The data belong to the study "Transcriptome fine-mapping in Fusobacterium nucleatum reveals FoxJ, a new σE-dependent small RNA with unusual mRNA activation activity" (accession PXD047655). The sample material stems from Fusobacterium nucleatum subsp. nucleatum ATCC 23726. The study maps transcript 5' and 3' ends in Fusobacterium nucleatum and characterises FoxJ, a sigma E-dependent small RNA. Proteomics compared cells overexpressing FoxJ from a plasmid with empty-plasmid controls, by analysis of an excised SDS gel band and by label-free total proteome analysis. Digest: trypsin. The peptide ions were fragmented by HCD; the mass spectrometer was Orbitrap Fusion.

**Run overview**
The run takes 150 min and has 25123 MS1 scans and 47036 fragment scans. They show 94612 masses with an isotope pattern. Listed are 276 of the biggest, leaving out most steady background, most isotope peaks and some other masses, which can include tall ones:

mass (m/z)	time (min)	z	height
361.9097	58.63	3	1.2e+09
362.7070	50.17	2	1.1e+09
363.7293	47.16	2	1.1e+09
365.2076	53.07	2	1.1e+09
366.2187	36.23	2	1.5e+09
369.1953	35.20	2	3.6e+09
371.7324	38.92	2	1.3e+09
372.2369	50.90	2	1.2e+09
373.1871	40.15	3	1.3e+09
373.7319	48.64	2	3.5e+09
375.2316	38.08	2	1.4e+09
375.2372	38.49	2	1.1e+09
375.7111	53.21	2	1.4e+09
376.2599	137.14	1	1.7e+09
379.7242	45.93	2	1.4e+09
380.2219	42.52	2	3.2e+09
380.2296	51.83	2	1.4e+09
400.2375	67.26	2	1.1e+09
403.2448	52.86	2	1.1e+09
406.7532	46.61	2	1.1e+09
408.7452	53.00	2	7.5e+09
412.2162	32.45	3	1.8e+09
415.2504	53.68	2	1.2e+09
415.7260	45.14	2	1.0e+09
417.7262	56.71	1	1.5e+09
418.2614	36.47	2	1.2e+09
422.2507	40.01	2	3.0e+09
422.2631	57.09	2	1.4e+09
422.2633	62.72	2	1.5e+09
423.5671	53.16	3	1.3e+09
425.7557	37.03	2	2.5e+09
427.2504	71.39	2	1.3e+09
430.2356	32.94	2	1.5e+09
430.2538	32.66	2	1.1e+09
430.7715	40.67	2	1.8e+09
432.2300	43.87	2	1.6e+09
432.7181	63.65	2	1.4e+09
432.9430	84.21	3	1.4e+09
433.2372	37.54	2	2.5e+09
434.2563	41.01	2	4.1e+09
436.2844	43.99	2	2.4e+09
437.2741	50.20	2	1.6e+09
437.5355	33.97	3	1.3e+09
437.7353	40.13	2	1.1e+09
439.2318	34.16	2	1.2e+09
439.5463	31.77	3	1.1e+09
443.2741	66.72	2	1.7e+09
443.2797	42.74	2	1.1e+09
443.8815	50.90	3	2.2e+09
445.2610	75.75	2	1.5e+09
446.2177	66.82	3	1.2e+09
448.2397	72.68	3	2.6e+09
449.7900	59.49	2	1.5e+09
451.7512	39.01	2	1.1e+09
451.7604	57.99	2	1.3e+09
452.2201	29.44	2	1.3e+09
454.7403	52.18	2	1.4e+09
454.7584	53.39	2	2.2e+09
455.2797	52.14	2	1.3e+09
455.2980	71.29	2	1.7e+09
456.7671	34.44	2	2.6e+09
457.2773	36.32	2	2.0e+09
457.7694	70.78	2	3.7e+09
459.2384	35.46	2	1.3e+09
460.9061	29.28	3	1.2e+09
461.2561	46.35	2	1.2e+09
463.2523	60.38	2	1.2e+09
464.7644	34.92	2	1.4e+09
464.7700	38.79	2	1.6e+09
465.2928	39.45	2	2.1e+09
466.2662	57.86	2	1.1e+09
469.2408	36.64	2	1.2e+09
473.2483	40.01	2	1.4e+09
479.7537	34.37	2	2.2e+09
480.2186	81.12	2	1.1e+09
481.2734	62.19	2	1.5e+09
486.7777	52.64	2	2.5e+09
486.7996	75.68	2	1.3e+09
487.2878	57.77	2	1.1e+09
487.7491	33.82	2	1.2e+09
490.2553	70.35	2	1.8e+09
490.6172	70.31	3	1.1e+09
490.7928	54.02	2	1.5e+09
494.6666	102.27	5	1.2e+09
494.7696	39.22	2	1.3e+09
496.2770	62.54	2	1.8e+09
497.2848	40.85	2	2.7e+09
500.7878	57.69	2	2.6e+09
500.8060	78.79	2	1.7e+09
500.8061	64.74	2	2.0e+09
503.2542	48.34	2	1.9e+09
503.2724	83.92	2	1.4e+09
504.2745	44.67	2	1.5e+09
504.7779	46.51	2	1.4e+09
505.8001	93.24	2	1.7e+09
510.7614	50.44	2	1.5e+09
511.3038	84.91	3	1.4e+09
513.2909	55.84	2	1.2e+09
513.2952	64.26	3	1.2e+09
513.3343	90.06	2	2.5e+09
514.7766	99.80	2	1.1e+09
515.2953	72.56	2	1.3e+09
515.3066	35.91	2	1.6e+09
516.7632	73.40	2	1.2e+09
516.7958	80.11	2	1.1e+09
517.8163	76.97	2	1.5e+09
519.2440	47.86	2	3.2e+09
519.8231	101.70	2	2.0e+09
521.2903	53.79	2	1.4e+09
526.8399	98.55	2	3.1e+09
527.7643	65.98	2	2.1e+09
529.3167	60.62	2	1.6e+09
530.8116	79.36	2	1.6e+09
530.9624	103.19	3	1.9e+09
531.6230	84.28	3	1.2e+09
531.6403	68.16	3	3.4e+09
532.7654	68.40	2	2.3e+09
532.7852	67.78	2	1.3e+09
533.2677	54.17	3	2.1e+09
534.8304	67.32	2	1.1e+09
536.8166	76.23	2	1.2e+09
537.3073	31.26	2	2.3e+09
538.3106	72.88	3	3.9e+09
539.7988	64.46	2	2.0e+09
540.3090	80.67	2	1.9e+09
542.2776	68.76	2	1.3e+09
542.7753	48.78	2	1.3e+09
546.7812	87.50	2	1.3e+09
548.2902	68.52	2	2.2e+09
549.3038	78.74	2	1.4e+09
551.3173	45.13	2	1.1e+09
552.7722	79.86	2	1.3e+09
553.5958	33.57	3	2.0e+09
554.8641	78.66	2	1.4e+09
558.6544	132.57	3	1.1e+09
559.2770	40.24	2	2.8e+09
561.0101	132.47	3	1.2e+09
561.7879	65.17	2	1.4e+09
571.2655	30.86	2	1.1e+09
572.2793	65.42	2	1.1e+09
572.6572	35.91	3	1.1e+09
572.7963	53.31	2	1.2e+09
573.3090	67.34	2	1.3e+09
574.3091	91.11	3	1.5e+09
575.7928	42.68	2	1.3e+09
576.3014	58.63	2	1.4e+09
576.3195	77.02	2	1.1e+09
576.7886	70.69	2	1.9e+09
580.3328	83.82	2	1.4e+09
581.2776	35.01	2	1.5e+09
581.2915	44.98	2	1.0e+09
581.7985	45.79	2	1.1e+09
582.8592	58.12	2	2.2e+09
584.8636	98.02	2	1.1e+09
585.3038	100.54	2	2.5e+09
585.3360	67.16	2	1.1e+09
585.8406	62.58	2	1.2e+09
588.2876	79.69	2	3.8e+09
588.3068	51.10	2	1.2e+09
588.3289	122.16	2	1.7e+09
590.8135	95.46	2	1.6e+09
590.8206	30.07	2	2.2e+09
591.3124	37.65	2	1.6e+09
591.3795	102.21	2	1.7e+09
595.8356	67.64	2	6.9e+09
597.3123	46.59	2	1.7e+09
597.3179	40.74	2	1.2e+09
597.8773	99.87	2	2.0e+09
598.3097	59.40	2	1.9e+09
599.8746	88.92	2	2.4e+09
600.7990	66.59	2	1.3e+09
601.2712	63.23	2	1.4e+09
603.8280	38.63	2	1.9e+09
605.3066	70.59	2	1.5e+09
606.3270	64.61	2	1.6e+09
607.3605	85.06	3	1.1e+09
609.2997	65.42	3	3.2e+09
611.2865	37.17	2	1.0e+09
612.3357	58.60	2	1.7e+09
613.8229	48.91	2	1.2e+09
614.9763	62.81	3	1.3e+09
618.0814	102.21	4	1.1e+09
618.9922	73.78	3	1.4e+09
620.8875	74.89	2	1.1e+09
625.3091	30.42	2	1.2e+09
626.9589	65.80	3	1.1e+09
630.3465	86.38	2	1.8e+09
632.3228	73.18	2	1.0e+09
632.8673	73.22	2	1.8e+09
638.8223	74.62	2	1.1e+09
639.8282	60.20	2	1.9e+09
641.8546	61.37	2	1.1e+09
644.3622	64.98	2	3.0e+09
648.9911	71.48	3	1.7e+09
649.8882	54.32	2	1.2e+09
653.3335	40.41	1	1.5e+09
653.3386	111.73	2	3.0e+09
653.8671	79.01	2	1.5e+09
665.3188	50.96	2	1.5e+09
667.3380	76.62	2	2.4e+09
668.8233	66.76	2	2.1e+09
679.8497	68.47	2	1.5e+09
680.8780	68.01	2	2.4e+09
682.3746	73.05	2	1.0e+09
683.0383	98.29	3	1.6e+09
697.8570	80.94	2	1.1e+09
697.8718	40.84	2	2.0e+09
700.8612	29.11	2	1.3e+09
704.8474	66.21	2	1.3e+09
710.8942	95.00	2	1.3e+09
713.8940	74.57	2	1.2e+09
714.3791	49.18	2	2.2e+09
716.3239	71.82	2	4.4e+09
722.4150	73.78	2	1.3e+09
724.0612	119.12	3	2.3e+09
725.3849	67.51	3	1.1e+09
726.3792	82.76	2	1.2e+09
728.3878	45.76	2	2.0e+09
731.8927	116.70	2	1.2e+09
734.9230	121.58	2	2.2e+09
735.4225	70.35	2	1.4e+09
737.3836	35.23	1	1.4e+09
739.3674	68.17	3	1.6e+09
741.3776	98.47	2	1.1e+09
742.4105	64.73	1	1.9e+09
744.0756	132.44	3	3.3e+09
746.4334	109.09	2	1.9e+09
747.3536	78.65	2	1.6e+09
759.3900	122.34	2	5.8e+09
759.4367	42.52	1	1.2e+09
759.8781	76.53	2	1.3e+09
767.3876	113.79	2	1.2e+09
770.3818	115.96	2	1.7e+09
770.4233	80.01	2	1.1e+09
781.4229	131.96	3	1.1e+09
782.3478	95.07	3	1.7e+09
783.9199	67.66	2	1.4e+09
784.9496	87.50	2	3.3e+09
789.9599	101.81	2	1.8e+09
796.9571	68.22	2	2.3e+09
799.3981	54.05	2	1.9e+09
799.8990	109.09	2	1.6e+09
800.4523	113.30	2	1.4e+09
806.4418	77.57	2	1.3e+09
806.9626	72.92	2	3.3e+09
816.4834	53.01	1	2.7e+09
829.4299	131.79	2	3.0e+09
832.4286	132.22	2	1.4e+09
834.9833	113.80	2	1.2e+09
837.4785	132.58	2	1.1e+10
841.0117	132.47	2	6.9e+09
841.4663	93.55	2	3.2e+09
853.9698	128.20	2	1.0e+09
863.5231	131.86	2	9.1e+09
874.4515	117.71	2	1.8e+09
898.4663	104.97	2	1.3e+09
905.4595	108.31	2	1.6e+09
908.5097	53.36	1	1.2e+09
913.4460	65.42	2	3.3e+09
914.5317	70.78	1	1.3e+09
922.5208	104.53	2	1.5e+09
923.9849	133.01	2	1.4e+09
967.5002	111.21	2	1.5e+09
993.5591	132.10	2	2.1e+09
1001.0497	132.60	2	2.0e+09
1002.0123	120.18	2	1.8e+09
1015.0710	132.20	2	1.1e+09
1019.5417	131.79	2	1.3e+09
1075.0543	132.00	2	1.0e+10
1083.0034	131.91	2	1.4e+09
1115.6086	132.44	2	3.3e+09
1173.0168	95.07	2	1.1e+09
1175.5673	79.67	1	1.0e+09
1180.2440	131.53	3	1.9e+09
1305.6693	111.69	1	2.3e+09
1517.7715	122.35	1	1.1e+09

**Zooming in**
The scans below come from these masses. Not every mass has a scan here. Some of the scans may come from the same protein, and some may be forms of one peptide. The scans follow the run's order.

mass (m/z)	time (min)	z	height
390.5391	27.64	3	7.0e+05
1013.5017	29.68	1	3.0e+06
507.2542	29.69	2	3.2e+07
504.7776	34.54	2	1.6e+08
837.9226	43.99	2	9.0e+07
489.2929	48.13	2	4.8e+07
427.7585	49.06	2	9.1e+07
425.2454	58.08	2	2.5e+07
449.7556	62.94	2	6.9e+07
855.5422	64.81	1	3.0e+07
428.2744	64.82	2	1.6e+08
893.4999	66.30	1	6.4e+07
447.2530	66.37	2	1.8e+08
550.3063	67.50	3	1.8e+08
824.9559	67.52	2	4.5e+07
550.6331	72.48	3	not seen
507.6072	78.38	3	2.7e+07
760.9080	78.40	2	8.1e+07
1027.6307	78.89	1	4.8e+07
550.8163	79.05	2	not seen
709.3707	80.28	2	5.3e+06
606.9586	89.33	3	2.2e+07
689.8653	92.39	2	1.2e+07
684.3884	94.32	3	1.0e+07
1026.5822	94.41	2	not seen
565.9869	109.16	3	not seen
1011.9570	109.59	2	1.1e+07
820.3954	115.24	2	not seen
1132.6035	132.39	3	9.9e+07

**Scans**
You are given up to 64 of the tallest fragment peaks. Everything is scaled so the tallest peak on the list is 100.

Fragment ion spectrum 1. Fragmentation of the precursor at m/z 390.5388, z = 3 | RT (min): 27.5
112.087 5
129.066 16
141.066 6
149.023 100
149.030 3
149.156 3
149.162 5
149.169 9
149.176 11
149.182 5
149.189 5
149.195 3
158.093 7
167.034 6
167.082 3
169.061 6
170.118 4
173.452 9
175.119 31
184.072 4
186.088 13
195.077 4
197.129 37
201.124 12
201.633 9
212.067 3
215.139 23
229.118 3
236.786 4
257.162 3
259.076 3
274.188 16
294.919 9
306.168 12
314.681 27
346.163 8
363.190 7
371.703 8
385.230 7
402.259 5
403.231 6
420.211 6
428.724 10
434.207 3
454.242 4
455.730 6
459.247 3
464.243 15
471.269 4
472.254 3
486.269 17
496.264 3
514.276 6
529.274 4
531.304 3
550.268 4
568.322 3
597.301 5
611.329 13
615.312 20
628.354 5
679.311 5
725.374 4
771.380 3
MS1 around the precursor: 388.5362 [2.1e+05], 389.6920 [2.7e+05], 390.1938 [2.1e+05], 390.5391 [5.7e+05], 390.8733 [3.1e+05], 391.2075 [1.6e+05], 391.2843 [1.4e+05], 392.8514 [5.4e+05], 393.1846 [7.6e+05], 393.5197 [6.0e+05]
Top hit: EIANNPEARR
Estimated probability: 0.99
What each peak is:
175.119	y1+
402.259	y3+
201.633	y3++
531.304	y4+
628.354	y5+
314.681	y5++
371.703	y6++
428.724	y7++
464.243	y8++
158.093	y1-NH3+
385.230	y3-NH3+
514.276	y4-NH3+
611.329	y5-NH3+
306.168	y5-NH3++
725.374	y6-NH3+
363.190	y6-NH3++
420.211	y7-NH3++
455.730	y8-NH3++
215.139	a2+
454.242	PEAR internal
112.087	R-NH3 immonium

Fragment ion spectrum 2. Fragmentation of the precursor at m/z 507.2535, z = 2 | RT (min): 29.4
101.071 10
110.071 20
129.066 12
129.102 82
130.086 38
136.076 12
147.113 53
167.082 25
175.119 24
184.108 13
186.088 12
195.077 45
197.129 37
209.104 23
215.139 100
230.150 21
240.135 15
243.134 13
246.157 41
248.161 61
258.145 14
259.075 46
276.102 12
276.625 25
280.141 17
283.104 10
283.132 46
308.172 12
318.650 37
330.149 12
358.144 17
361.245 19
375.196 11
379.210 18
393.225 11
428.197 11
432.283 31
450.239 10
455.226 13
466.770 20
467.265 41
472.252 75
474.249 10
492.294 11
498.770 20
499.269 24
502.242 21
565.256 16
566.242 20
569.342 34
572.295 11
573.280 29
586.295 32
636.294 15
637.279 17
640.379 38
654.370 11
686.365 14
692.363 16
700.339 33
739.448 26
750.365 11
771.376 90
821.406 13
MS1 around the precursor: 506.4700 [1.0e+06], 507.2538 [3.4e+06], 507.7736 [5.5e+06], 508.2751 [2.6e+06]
Relative to scan 1, this peptide measures about 156.10 Da lighter. The peaks in common include that scan's y1+. Shifted by that mass: that scan's y3+ to 246.157 (y2+ here), y4+ to 375.196 (y3+ here), y5+ to 472.252 (y4+ here).
Top hit: EIANNPEAR
Estimated probability: 0.99
What each peak is:
175.119	y1+
246.157	y2+
375.196	y3+
472.252	y4+
586.295	y5+
700.339	y6+
771.376	y7+
243.134	b2+
455.226	y4-NH3+
215.139	a2+
Likely co-fragmented peptide: QM[Oxidation]VAHALTK, 2+, precursor 507.77. Ions: y1+ 147.113, y2+ 248.161, b2+ 276.102, y3+ 361.245, y4+ 432.283, y5+ 569.342, y6+ 640.379, y7+ 739.448

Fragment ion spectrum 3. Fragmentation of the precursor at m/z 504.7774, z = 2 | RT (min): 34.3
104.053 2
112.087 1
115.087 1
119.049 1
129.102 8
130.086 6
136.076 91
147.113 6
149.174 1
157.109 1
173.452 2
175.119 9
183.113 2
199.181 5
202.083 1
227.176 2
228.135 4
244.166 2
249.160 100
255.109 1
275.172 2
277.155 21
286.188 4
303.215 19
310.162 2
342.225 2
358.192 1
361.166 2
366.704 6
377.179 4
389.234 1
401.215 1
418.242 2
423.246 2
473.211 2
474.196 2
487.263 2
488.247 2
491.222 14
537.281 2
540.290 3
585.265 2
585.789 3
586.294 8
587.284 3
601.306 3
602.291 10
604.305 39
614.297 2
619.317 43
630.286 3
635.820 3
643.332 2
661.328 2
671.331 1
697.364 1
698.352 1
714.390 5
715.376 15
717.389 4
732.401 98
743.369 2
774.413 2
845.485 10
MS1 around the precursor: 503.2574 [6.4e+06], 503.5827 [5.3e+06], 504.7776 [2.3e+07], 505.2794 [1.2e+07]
Top hit: YILNSDRK
Estimated probability: 0.90
What each peak is:
147.113	y1+
303.215	y2+
418.242	y3+
619.317	y5+
310.162	y5++
732.401	y6+
366.704	y6++
845.485	y7+
423.246	y7++
277.155	b2+
129.102	y1-H2O+
130.086	y1-NH3+
286.188	y2-NH3+
401.215	y3-NH3+
487.263	y4-H2O+
488.247	y4-NH3+
601.306	y5-H2O+
602.291	y5-NH3+
714.390	y6-H2O+
715.376	y6-NH3+
358.192	y6-NH3++
249.160	a2+
199.181	IL-CO internal
202.083	NS internal
227.176	IL internal
228.135	LN internal
473.211	NSDR internal
112.087	R-NH3 immonium
136.076	Y immonium

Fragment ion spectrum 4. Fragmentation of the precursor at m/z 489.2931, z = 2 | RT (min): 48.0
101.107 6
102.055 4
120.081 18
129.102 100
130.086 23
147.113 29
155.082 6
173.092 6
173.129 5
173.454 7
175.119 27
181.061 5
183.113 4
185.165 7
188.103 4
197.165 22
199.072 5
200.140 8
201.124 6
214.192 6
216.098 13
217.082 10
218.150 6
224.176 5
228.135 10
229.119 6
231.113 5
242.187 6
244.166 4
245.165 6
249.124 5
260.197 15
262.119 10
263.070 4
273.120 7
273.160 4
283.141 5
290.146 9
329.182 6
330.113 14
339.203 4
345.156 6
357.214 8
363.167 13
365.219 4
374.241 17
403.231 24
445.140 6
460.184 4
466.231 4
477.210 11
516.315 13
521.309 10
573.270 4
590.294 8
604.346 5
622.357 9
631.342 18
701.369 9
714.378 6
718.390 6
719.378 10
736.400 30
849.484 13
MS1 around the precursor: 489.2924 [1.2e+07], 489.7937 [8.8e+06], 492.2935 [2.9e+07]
Top hit: KINTFNLK
Estimated probability: 0.99
What each peak is:
147.113	y1+
260.197	y2+
374.241	y3+
521.309	y4+
622.357	y5+
736.400	y6+
849.484	y7+
242.187	b2+
604.346	b5+
718.390	b6+
129.102	y1-H2O+
130.086	y1-NH3+
357.214	y3-NH3+
719.378	y6-NH3+
224.176	b2-H2O+
339.203	b3-NH3+
701.369	b6-NH3+
101.107	a1+
214.192	a2+
329.182	INT internal
345.156	NTF-H2O internal
363.167	NTF internal
477.210	NTFN internal
120.081	F immonium

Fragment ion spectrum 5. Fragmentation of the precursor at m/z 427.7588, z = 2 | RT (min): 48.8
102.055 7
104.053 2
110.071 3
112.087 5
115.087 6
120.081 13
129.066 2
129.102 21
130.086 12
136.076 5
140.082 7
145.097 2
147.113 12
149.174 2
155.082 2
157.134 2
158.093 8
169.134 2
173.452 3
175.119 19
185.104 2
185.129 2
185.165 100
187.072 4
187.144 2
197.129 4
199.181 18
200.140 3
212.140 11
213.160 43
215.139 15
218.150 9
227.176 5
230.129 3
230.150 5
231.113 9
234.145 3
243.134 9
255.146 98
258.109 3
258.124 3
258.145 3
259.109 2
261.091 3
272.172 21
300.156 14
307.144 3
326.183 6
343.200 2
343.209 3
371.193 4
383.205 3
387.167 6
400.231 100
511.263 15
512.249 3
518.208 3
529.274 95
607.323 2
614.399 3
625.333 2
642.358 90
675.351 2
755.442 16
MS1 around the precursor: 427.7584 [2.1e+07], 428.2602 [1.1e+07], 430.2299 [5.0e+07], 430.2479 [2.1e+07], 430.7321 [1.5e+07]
Top hit: VLIEGAPR
Estimated probability: 0.99
What each peak is:
175.119	y1+
272.172	y2+
343.209	y3+
400.231	y4+
529.274	y5+
642.358	y6+
755.442	y7+
213.160	b2+
158.093	y1-NH3+
255.146	y2-NH3+
326.183	y3-NH3+
383.205	y4-NH3+
511.263	y5-H2O+
512.249	y5-NH3+
625.333	y6-NH3+
185.165	a2+
129.066	GA internal
187.072	EG internal
199.181	LI-CO internal
215.139	IE-CO internal
227.176	LI internal
243.134	IE internal
258.109	EGA internal
300.156	IEG internal
371.193	IEGA internal
102.055	E immonium
112.087	R-NH3 immonium

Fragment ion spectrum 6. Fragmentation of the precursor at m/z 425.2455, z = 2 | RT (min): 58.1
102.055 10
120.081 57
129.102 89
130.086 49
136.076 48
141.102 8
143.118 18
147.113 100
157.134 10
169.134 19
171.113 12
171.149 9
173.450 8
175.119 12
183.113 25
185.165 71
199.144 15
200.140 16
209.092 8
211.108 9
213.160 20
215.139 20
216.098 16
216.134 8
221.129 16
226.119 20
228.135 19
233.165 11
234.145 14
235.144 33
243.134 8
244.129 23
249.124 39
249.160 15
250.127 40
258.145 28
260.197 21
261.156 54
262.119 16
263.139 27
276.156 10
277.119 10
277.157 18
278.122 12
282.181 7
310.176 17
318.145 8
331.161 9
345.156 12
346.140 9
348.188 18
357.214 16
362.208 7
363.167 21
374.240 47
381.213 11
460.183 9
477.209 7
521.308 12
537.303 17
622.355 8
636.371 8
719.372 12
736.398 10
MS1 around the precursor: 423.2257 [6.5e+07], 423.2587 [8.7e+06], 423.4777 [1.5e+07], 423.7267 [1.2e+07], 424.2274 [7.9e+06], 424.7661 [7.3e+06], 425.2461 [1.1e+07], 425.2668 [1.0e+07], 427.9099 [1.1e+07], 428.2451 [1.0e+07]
Compared with scan 4, the neutral mass is about 128.10 Da lighter. Recurring here: scan 4's y1+, y2+, y3+, y4+, y5+ and y6+.
Top hit: INTFNLK
Estimated probability: 0.99
What each peak is:
147.113	y1+
260.197	y2+
374.240	y3+
521.308	y4+
261.156	y4++
622.355	y5+
736.398	y6+
228.135	b2+
129.102	y1-H2O+
130.086	y1-NH3+
357.214	y3-NH3+
719.372	y6-NH3+
211.108	b2-NH3+
200.140	a2+
345.156	NTF-H2O internal
363.167	NTF internal
477.209	NTFN internal
120.081	F immonium

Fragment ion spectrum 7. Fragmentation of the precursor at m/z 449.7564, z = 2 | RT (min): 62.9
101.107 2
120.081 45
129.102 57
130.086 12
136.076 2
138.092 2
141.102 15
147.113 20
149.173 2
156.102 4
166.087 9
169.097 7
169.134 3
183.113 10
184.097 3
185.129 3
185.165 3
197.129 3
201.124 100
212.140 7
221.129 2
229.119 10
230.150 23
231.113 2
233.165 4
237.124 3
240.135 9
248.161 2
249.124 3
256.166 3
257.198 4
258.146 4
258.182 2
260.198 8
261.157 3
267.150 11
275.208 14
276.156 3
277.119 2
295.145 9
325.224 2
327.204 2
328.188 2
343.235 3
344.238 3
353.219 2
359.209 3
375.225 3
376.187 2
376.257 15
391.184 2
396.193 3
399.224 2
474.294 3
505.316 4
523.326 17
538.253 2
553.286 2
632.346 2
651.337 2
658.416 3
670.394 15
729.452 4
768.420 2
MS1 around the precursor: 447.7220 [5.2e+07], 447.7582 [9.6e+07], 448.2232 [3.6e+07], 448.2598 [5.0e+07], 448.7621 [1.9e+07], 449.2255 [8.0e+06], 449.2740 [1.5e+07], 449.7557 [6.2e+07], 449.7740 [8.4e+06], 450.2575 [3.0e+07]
Top hit: DLFFTKK
Estimated probability: 0.95
What each peak is:
147.113	y1+
275.208	y2+
376.257	y3+
523.326	y4+
670.394	y5+
229.119	b2+
376.187	b3+
129.102	y1-H2O+
130.086	y1-NH3+
257.198	y2-H2O+
258.182	y2-NH3+
505.316	y4-H2O+
201.124	a2+
212.140	TK-H2O internal
221.129	FT-CO internal
230.150	TK internal
231.113	FT-H2O internal
249.124	FT internal
267.150	FF-CO internal
295.145	FF internal
396.193	FFT internal
101.107	K immonium
120.081	F immonium

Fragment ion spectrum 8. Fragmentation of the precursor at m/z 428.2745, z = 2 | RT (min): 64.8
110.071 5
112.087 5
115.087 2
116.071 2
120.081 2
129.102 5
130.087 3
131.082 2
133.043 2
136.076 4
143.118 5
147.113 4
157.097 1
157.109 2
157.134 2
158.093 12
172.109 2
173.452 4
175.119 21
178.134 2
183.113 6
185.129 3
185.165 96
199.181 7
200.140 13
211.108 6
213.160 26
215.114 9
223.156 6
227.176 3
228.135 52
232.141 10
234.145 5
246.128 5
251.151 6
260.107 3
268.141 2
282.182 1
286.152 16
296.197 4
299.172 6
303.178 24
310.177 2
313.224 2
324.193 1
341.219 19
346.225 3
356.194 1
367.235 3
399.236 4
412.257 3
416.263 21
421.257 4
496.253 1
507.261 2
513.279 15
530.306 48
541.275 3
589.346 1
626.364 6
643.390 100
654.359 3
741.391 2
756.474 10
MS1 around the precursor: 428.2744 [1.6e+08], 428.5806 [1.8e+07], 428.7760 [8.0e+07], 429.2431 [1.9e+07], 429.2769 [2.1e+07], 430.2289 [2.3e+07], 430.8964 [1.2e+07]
Top hit: VILNIAGR
Estimated probability: 0.99
What each peak is:
175.119	y1+
232.141	y2+
303.178	y3+
416.263	y4+
530.306	y5+
643.390	y6+
756.474	y7+
213.160	b2+
157.109	y1-H2O+
158.093	y1-NH3+
215.114	y2-NH3+
286.152	y3-NH3+
399.236	y4-NH3+
513.279	y5-NH3+
626.364	y6-NH3+
185.165	a2+
157.134	IA-CO internal
185.129	IA internal
199.181	IL-CO internal
200.140	LN-CO internal
227.176	IL internal
228.135	LN internal
299.172	NIA internal
341.219	ILN internal
356.194	NIAG internal
412.257	LNIA internal
112.087	R-NH3 immonium

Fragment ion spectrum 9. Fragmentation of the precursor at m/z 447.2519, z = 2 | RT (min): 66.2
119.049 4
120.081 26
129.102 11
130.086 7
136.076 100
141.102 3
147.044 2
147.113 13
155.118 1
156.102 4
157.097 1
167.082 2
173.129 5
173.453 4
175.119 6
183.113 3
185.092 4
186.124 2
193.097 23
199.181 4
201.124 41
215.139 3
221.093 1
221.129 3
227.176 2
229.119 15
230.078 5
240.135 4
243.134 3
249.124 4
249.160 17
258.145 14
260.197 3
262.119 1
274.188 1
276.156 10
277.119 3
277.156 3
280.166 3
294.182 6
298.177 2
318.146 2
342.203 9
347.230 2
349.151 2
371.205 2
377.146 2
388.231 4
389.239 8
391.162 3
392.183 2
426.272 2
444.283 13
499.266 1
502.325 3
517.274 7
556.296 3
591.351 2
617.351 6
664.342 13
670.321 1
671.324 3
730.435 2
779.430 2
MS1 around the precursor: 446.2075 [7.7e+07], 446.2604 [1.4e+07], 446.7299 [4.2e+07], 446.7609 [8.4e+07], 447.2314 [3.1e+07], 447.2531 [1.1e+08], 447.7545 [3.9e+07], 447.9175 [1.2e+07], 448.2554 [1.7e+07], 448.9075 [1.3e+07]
Top hit: YLDIIEK
Estimated probability: 0.99
What each peak is:
147.113	y1+
276.156	y2+
389.239	y3+
502.325	y4+
617.351	y5+
730.435	y6+
277.156	b2+
392.183	b3+
129.102	y1-H2O+
130.086	y1-NH3+
258.145	y2-H2O+
249.160	a2+
342.203	LDI internal
136.076	Y immonium
Likely co-fragmented peptide: LSTFPSIK, 2+, precursor 446.76. Ions: b2+ 201.124, y2+ 260.197, y3+ 347.230, y4+ 444.283, y5+ 591.351, y7+ 779.430

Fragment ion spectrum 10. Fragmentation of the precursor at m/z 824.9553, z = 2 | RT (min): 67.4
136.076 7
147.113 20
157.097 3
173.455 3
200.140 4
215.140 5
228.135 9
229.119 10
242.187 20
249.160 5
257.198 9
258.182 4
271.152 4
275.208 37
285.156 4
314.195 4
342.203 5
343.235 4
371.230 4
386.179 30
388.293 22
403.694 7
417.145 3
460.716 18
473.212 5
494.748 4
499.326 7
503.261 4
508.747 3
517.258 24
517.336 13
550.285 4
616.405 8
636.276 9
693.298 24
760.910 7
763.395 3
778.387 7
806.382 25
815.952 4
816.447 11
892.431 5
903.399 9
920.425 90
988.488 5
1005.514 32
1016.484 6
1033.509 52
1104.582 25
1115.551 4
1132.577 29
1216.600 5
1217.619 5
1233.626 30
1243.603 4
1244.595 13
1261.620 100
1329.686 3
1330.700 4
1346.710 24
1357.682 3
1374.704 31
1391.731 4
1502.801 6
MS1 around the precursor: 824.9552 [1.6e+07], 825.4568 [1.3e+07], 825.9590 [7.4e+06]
Top hit: RNDSYGLNIVELKK
Estimated probability: 0.99
What each peak is:
147.113	y1+
275.208	y2+
388.293	y3+
517.336	y4+
616.405	y5+
271.152	b2+
386.179	b3+
473.212	b4+
636.276	b5+
693.298	b6+
806.382	b7+
403.694	b7++
920.425	b8+
460.716	b8++
1033.509	b9+
517.258	b9++
1132.577	b10+
1261.620	b11+
1374.704	b12+
1502.801	b13+
257.198	y2-H2O+
258.182	y2-NH3+
499.326	y4-H2O+
903.399	b8-NH3+
1016.484	b9-NH3+
508.747	b9-NH3++
1115.551	b10-NH3+
1243.603	b11-H2O+
1244.595	b11-NH3+
1357.682	b12-NH3+
778.387	a7+
892.431	a8+
1005.514	a9+
1104.582	a10+
1233.626	a11+
1346.710	a12+
815.952	prec-H2O++
816.447	prec-NH3++
200.140	LN-CO internal
228.135	LN internal
229.119	VE internal
242.187	LK internal
285.156	GLN internal
342.203	IVE internal
371.230	ELK internal
136.076	Y immonium

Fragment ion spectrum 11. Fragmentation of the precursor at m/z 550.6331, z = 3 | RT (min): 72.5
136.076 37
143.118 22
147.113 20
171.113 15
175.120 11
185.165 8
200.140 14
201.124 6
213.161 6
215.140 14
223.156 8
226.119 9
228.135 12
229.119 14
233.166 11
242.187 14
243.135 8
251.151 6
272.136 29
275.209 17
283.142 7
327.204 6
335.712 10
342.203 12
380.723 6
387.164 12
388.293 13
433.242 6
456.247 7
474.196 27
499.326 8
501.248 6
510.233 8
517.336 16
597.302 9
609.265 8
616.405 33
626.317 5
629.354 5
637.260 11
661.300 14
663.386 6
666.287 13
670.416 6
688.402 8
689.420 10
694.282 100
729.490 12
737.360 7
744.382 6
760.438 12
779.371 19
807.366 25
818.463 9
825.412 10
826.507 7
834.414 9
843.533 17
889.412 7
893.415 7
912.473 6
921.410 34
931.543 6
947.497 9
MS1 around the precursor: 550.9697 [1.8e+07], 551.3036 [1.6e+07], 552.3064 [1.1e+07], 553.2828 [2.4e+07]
Compared with scan 10, this peptide measures about 0.98 Da heavier. The peaks in common include that scan's y1+, y2+, y3+, y4+ and y5+. Shifted by that mass: scan 10's b2+ to 272.136, b3+ to 387.164, b4+ to 474.196, b5+ to 637.260, b6+ to 694.282.
Top hit: RN[Deamidated]DSYGLNIVELKK
Estimated probability: 0.99
What each peak is:
147.113	y1+
275.209	y2+
388.293	y3+
517.336	y4+
616.405	y5+
729.490	y6+
843.533	y7+
272.136	b2+
387.164	b3+
474.196	b4+
637.260	b5+
694.282	b6+
807.366	b7+
921.410	b8+
499.326	y4-H2O+
826.507	y7-NH3+
609.265	a5+
666.287	a6+
779.371	a7+
893.415	a8+
143.118	GL-CO internal
171.113	GL internal
185.165	IV-CO internal
200.140	LN-CO internal
201.124	VE-CO internal
213.161	IV internal
215.140	EL-CO internal
228.135	LN internal
229.119	VE internal
242.187	LK internal
243.135	EL internal
327.204	NIV internal
342.203	IVE internal
456.247	NIVE internal
136.076	Y immonium

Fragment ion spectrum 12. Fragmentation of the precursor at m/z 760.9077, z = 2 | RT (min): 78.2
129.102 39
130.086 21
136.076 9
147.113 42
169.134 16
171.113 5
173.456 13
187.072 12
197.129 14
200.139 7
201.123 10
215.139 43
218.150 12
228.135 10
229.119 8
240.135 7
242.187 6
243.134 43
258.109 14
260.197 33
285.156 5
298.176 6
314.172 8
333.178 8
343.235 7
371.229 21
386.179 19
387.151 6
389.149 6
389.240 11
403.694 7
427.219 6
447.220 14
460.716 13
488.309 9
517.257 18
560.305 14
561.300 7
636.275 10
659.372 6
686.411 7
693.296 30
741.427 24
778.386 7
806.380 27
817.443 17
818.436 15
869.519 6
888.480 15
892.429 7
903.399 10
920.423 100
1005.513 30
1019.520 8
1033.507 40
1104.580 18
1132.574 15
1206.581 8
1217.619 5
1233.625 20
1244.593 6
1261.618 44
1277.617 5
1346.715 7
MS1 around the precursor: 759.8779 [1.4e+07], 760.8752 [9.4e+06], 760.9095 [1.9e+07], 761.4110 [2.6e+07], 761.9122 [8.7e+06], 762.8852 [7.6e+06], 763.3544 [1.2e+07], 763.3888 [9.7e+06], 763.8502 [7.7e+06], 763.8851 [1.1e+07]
Against scan 10, the neutral mass is about 128.10 Da lighter. Shared peaks include scan 10's b7++, b8+, b8++, b9+, b9++, b10+, b11+ and y1+. Shifted by that mass: that scan's y3+ to 260.197 (y2+ here), y4+ to 389.240 (y3+ here), y5+ to 488.309 (y4+ here).
Top hit: RNDSYGLNIVELK
Estimated probability: 0.99
What each peak is:
147.113	y1+
260.197	y2+
389.240	y3+
488.309	y4+
386.179	b3+
636.275	b5+
693.296	b6+
806.380	b7+
403.694	b7++
920.423	b8+
460.716	b8++
1033.507	b9+
517.257	b9++
1132.574	b10+
1261.618	b11+
129.102	y1-H2O+
130.086	y1-NH3+
242.187	y2-H2O+
371.229	y3-H2O+
903.399	b8-NH3+
1244.593	b11-NH3+
778.386	a7+
892.429	a8+
1005.513	a9+
1104.580	a10+
1233.625	a11+
171.113	GL internal
200.139	LN-CO internal
201.123	VE-CO internal
228.135	LN internal
229.119	VE internal
285.156	GLN internal
136.076	Y immonium
Likely co-fragmented peptide: IEAGEMAGTVLNDAK, 2+, precursor 759.88. Ions: y2+ 218.150, b2+ 243.134, b3+ 314.172, y3+ 333.178, y4+ 447.220, y5+ 560.305, y6+ 659.372, y8+ 817.443, y9+ 888.480, y10+ 1019.520

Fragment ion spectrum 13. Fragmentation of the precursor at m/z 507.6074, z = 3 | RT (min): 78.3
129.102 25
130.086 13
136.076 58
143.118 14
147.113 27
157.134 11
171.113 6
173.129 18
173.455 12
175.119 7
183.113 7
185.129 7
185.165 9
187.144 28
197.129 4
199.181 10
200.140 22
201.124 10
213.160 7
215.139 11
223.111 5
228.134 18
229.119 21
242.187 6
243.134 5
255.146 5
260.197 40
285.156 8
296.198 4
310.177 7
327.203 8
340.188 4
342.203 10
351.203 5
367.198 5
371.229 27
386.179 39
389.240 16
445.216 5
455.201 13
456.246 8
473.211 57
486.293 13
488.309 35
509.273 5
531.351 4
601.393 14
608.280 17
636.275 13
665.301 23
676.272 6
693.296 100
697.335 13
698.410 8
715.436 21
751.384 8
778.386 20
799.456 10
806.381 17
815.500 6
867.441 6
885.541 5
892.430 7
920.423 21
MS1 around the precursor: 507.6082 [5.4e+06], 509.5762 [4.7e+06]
The same neutral mass as scan 12, in a different charge state and at about the same time. The peaks in common include that scan's b5+, b6+, b7+, b8+, y1+, y2+, y3+ and y4+.
Top hit: RNDSYGLNIVELK
Estimated probability: 0.99
What each peak is:
147.113	y1+
260.197	y2+
389.240	y3+
488.309	y4+
601.393	y5+
715.436	y6+
885.541	y8+
386.179	b3+
473.211	b4+
636.275	b5+
693.296	b6+
806.381	b7+
920.423	b8+
129.102	y1-H2O+
130.086	y1-NH3+
242.187	y2-H2O+
371.229	y3-H2O+
698.410	y6-NH3+
455.201	b4-H2O+
676.272	b6-NH3+
445.216	a4+
608.280	a5+
665.301	a6+
778.386	a7+
892.430	a8+
143.118	GL-CO internal
171.113	GL internal
185.165	IV-CO internal
200.140	LN-CO internal
201.124	VE-CO internal
213.160	IV internal
215.139	EL-CO internal
228.134	LN internal
229.119	VE internal
243.134	EL internal
285.156	GLN internal
327.203	NIV internal
342.203	IVE internal
456.246	NIVE internal
136.076	Y immonium

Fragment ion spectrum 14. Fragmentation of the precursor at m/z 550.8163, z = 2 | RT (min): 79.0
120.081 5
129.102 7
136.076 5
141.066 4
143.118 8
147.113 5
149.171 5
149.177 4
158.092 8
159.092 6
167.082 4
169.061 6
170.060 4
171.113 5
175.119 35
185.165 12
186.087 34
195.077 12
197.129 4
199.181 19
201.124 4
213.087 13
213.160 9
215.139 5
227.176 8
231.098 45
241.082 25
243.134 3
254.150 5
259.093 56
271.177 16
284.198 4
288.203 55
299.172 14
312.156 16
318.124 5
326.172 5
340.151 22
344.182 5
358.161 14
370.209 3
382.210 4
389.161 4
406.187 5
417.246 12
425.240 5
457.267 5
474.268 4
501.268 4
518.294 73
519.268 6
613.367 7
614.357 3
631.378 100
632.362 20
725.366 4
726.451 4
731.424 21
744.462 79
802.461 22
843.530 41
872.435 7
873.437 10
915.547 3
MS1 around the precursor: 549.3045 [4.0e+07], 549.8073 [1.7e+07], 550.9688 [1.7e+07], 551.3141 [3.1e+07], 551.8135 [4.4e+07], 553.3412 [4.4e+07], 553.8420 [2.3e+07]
Top hit: ANIAVIIAC[Carbamidomethyl]R
Estimated probability: 0.99
What each peak is:
175.119	y1+
406.187	y3+
519.268	y4+
731.424	y6+
802.461	y7+
915.547	y8+
186.087	b2+
299.172	b3+
370.209	b4+
318.124	y2-NH3+
389.161	y3-NH3+
169.061	b2-NH3+
158.092	a2+
271.177	a3+
284.198	IAV internal
Likely co-fragmented peptide: EEVLLTEIR, 2+, precursor 551.31. Ions: b2+ 259.093, y2+ 288.203, b3+ 358.161, y3+ 417.246, y4+ 518.294, y5+ 631.378, y6+ 744.462, y7+ 843.530

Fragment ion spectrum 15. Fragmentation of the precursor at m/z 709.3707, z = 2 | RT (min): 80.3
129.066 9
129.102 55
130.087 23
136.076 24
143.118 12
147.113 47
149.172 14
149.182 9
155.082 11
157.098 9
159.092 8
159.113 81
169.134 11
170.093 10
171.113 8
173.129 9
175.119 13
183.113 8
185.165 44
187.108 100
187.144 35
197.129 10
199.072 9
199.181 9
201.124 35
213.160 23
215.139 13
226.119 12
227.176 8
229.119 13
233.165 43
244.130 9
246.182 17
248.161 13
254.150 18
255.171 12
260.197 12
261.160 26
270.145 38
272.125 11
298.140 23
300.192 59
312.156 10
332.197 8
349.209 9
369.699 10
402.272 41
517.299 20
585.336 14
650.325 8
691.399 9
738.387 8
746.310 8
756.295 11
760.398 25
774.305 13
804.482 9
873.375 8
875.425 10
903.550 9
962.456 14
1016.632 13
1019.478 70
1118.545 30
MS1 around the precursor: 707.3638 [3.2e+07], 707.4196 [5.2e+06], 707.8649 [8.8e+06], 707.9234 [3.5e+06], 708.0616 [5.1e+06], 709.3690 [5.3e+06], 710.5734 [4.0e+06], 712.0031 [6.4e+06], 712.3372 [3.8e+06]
Top hit: SVIVGSDGWDGVVK
Estimated probability: 0.99
What each peak is:
147.113	y1+
246.182	y2+
402.272	y4+
517.299	y5+
760.398	y7+
875.425	y8+
962.456	y9+
1019.478	y10+
1118.545	y11+
187.108	b2+
300.192	b3+
129.102	y1-H2O+
130.087	y1-NH3+
159.113	a2+
157.098	VG internal
185.165	VI-CO internal
213.160	VI internal
226.119	VGS-H2O internal
244.130	VGS internal
272.125	DGV internal
159.092	W immonium

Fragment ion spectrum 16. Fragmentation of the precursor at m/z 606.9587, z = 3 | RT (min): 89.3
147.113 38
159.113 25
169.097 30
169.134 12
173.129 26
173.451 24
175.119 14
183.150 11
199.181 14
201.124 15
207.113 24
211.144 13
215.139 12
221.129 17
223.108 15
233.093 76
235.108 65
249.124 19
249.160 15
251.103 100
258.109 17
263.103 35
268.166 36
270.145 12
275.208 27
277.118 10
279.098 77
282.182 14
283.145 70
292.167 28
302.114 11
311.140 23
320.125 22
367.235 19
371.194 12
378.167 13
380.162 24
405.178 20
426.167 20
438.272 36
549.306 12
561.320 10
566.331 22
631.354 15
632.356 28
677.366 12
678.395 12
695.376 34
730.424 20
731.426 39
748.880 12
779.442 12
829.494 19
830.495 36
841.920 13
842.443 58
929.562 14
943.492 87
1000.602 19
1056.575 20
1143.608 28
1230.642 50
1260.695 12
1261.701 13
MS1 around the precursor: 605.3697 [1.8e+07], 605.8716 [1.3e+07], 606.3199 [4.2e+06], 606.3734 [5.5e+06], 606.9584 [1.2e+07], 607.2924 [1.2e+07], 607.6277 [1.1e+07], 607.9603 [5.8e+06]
Top hit: YDFYSSLTFEQYKK
Estimated probability: 0.99
What each peak is:
147.113	y1+
275.208	y2+
438.272	y3+
566.331	y4+
695.376	y5+
842.443	y6+
943.492	y7+
1056.575	y8+
1143.608	y9+
1230.642	y10+
279.098	b2+
426.167	b3+
549.306	y4-NH3+
677.366	y5-H2O+
251.103	a2+
378.167	TFE internal
405.178	FEQ internal

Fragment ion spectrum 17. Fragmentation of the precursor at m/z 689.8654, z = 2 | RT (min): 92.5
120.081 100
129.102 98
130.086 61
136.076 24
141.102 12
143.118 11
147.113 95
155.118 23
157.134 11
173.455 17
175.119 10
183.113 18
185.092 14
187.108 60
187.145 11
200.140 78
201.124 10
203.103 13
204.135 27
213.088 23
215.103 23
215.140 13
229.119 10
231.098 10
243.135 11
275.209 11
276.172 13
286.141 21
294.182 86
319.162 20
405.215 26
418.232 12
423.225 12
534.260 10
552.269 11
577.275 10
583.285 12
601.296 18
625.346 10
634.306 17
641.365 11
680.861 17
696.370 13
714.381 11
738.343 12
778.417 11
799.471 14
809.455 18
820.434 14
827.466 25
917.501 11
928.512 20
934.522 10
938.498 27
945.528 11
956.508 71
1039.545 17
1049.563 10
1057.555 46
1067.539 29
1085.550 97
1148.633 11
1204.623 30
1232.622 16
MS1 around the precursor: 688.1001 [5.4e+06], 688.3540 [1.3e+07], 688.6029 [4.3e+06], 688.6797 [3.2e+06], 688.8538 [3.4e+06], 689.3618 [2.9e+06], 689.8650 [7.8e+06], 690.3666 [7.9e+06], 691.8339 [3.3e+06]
Top hit: ETVDRLLEEFK
Estimated probability: 0.99
What each peak is:
147.113	y1+
294.182	y2+
423.225	y3+
552.269	y4+
1049.563	y8+
1148.633	y9+
625.346	y10++
231.098	b2+
601.296	b5+
714.381	b6+
827.466	b7+
956.508	b8+
1085.550	b9+
1232.622	b10+
129.102	y1-H2O+
130.086	y1-NH3+
276.172	y2-H2O+
405.215	y3-H2O+
534.260	y4-H2O+
213.088	b2-H2O+
583.285	b5-H2O+
696.370	b6-H2O+
809.455	b7-H2O+
938.498	b8-H2O+
1067.539	b9-H2O+
203.103	a2+
799.471	a7+
928.512	a8+
1057.555	a9+
1204.623	a10+
680.861	prec-H2O++
183.113	TV-H2O internal
187.108	VD-CO internal
201.124	TV internal
215.103	VD internal
215.140	LE-CO internal
243.135	LE internal
120.081	F immonium

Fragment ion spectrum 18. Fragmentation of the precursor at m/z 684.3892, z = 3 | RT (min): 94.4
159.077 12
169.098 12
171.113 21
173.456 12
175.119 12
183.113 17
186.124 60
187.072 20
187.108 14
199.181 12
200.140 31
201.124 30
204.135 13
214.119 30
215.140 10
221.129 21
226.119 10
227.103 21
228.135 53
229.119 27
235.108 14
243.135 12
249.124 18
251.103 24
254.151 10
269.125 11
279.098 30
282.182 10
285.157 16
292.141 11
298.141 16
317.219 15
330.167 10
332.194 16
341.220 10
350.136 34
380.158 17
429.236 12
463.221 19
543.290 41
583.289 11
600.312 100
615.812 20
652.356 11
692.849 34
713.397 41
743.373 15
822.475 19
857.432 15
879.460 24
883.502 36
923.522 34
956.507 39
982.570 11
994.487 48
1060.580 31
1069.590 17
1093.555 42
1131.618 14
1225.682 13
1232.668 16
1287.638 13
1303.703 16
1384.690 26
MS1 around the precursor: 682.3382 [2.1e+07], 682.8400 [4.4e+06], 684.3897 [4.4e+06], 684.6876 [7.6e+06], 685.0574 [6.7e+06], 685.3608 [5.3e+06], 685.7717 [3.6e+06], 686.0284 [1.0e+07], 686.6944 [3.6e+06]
Top hit: VSLEVNKGEIVGLLGPNGAGK
Estimated probability: 0.99
What each peak is:
204.135	y2+
332.194	y4+
543.290	y6+
600.312	y7+
713.397	y8+
883.502	y10+
982.570	y11+
187.108	b2+
429.236	b4+
956.507	b9+
1069.590	b10+
1225.682	b12+
186.124	y2-H2O+
583.289	y7-NH3+
169.098	b2-H2O+
282.182	b3-H2O+
269.125	GPN internal
330.167	SLE internal
Likely co-fragmented peptide: INIIDTPGHVDFTVEVER, 3+, precursor 685.36. Ions: y1+ 175.119, b2+ 228.135, b3+ 341.220, y7+ 879.460, y8+ 994.487, b10+ 1060.580, y9+ 1093.555, y11+ 1287.638, y12+ 1384.690

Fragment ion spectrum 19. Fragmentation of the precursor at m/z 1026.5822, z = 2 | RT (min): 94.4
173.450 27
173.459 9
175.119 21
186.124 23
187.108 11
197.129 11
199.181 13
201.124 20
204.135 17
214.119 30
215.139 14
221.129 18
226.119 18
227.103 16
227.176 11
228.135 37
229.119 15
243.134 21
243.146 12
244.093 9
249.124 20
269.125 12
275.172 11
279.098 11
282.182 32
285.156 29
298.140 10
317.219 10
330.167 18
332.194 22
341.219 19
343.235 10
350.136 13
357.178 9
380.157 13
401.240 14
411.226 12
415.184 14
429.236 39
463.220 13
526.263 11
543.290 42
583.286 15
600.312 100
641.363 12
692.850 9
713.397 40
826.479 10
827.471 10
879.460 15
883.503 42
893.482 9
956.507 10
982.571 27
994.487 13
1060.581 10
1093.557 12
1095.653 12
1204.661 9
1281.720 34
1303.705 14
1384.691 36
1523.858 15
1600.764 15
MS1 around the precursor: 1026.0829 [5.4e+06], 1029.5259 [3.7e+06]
Top hit: VSLEVNKGEIVGLLGPNGAGK at M+1
Estimated probability: 0.99
What each peak is:
204.135	y2+
275.172	y3+
332.194	y4+
543.290	y6+
600.312	y7+
713.397	y8+
826.479	y9+
883.503	y10+
982.571	y11+
1095.653	y12+
1281.720	y14+
641.363	y14++
1523.858	y16+
187.108	b2+
429.236	b4+
827.471	b8+
956.507	b9+
186.124	y2-H2O+
526.263	y6-NH3+
583.286	y7-NH3+
282.182	b3-H2O+
411.226	b4-H2O+
401.240	a4+
199.181	LL-CO internal
201.124	SL internal
214.119	VN internal
215.139	LE-CO internal
227.176	LL internal
229.119	EV internal
243.134	LE internal
243.146	NK internal
269.125	GPN internal
330.167	SLE internal
341.219	GLLG internal

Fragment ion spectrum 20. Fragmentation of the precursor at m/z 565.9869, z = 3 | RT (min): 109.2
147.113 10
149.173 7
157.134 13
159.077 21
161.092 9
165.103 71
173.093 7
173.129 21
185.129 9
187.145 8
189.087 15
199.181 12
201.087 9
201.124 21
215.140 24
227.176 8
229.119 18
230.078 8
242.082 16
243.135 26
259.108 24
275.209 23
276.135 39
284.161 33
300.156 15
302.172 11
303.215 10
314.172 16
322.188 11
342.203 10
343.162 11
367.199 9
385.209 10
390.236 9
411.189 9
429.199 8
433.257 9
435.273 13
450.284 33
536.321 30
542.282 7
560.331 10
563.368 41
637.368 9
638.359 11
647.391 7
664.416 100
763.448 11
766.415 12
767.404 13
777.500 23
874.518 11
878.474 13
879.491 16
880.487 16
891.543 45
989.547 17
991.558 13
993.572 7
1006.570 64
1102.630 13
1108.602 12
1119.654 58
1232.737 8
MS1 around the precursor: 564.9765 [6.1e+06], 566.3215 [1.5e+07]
Top hit: FQTSILDNLTIFRK
Estimated probability: 0.99
What each peak is:
147.113	y1+
303.215	y2+
450.284	y3+
563.368	y4+
664.416	y5+
777.500	y6+
891.543	y7+
1006.570	y8+
1119.654	y9+
560.331	y9++
1232.737	y10+
276.135	b2+
433.257	y3-NH3+
647.391	y5-NH3+
874.518	y7-NH3+
989.547	y8-NH3+
1102.630	y9-NH3+
259.108	b2-NH3+
766.415	b13-H2O++
161.092	TS-CO internal
173.129	SI-CO internal
187.145	LT-CO internal
189.087	TS internal
199.181	IL-CO internal
201.124	SI internal
215.140	LT internal
227.176	IL internal
229.119	LD internal
230.078	DN internal
284.161	TSI-H2O internal
302.172	TSI internal
342.203	ILD internal
343.162	LDN internal

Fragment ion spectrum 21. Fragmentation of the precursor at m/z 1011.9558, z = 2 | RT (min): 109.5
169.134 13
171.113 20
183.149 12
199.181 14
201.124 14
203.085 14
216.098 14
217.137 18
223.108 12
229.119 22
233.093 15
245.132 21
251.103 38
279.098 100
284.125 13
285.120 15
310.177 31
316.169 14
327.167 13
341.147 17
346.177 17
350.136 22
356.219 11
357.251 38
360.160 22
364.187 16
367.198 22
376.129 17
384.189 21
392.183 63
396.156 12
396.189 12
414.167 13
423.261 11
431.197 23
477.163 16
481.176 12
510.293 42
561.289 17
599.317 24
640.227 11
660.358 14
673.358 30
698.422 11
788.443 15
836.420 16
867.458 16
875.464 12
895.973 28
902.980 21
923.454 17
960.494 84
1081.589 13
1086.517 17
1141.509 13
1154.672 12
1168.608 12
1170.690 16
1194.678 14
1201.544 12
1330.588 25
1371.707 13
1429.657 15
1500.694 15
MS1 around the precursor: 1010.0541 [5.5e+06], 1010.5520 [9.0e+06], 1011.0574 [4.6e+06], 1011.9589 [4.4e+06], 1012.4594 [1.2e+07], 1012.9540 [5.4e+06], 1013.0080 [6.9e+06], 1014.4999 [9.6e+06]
Top hit: YDLMAVEDYSYYSLYK
Estimated probability: 0.99
What each peak is:
310.177	y2+
423.261	y3+
510.293	y4+
673.358	y5+
836.420	y6+
923.454	y7+
1086.517	y8+
1201.544	y9+
1330.588	y10+
1429.657	y11+
1500.694	y12+
279.098	b2+
392.183	b3+
251.103	a2+
364.187	a3+
316.169	LMA internal
360.160	DLM internal
396.156	YSY-H2O internal
414.167	YSY internal
431.197	DLMA internal

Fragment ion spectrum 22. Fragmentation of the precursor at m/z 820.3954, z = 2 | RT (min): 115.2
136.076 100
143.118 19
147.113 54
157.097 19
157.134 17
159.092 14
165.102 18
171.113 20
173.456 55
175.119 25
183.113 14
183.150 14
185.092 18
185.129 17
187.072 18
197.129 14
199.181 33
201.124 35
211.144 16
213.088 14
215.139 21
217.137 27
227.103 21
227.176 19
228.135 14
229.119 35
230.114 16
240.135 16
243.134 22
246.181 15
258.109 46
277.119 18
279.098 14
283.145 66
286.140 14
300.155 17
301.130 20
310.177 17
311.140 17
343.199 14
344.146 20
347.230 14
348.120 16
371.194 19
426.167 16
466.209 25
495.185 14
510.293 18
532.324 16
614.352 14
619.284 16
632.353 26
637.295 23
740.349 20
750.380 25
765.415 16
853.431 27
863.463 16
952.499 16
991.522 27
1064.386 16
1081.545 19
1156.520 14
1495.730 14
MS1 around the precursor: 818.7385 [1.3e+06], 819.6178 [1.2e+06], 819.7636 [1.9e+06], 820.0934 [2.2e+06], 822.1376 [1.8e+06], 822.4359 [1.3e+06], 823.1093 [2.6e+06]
Top hit: AGELIDIENDFEFK
Estimated probability: 0.90
What each peak is:
147.113	y1+
1156.520	y9+
258.109	b3+
371.194	b4+
230.114	a3+
343.199	a4+

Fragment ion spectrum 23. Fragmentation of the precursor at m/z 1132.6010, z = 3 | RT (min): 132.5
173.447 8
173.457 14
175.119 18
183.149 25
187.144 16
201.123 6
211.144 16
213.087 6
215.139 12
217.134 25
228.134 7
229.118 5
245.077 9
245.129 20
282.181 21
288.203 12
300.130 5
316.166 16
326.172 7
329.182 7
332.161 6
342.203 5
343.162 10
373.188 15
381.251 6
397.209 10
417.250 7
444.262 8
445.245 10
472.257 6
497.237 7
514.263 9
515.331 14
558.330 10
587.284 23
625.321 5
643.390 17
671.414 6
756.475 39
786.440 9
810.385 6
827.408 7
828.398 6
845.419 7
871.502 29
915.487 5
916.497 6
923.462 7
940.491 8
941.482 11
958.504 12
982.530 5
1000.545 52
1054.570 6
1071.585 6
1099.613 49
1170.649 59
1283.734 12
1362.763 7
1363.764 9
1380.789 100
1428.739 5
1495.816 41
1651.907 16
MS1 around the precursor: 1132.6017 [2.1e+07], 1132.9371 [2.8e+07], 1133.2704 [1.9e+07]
Top hit: TIANNPSFILLDEPFAGVDPIAVEDIQNIIR at M+1
Estimated probability: 0.99
What each peak is:
175.119	y1+
288.203	y2+
515.331	y4+
643.390	y5+
756.475	y6+
871.502	y7+
1000.545	y8+
1099.613	y9+
1170.649	y10+
1283.734	y11+
1380.789	y12+
1495.816	y13+
1651.907	y15+
215.139	b2+
514.263	b5+
845.419	b8+
958.504	b9+
1071.585	b10+
1428.739	b13+
982.530	y8-H2O+
1363.764	y12-NH3+
497.237	b5-NH3+
827.408	b8-H2O+
828.398	b8-NH3+
940.491	b9-H2O+
941.482	b9-NH3+
187.144	a2+
183.149	PI-CO internal
201.123	LD-CO internal
211.144	PI internal
213.087	DP internal
217.134	PF-CO internal
228.134	NI internal
229.118	LD internal
245.077	DE internal
245.129	PF internal
282.181	PIA internal
300.130	ANN internal
316.166	PFA internal
326.172	DPI internal
332.161	PSF internal
342.203	LLD internal
343.162	AGVD internal
373.188	PFAG internal
381.251	PIAV internal
397.209	DPIA internal
445.245	PSFI internal
472.257	PFAGV internal
558.330	PSFIL internal
587.284	PFAGVD internal
625.321	PIAVED internal
671.414	PSFILL internal

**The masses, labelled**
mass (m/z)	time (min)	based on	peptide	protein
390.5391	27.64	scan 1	EIANNPEARR	ABC transporter, ATP-binding protein (D5RBP6)
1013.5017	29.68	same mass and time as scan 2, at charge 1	EIANNPEAR	ABC transporter, ATP-binding protein (D5RBP6)
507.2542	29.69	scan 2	EIANNPEAR	ABC transporter, ATP-binding protein (D5RBP6)
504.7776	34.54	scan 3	YILNSDRK	spsF
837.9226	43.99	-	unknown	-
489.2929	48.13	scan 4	KINTFNLK	spsF
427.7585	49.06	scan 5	VLIEGAPR	ABC transporter, ATP-binding protein (D5RBP6)
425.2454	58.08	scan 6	INTFNLK	spsF
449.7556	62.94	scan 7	DLFFTKK	spsF
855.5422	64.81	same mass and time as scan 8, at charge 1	VILNIAGR	spsF
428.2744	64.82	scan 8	VILNIAGR	spsF
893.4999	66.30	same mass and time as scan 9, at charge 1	YLDIIEK	spsF
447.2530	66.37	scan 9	YLDIIEK	spsF
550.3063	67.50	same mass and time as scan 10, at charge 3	RNDSYGLNIVELKK	spsF
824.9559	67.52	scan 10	RNDSYGLNIVELKK	spsF
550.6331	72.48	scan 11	RN[Deamidated]DSYGLNIVELKK	spsF
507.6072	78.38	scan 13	RNDSYGLNIVELK	spsF
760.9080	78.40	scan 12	RNDSYGLNIVELK	spsF
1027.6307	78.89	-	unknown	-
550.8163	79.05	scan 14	ANIAVIIAC[Carbamidomethyl]R	spsF
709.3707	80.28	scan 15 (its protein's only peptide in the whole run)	SVIVGSDGWDGVVK	Receptor family ligand-binding protein (D5RB90) (rests on one peptide)
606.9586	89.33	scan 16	YDFYSSLTFEQYKK	spsF
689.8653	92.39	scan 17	ETVDRLLEEFK	ABC transporter, ATP-binding protein (D5RBP6)
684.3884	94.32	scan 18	VSLEVNKGEIVGLLGPNGAGK	ABC transporter, ATP-binding protein (D5RBP6)
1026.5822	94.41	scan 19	VSLEVNKGEIVGLLGPNGAGK at M+1	ABC transporter, ATP-binding protein (D5RBP6)
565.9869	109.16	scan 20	FQTSILDNLTIFRK	spsF
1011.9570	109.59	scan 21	YDLMAVEDYSYYSLYK	spsF
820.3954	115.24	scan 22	AGELIDIENDFEFK	spsF
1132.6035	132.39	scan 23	TIANNPSFILLDEPFAGVDPIAVEDIQNIIR at M+1	ABC transporter, ATP-binding protein (D5RBP6)

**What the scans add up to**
- Scans 1, 2, 5, 17, 18, 19 and 23: 6 peptides of ABC transporter, ATP-binding protein (HMPREF0397_0631, D5RBP6). These scans cover residues 22-42, 115-125, 150-180 and 214-231 of its 241 residues.
- Scans 3, 4, 6, 7, 8, 9, 10, 11, 12, 13, 14, 16, 20, 21 and 22: 13 peptides of Cytidylyltransferase (spsF, D5RFG0). These scans cover residues 45-67, 107-120, 123-138, 232-245, 285-312, 318-325, 338-347 and 419-425 of its 595 residues.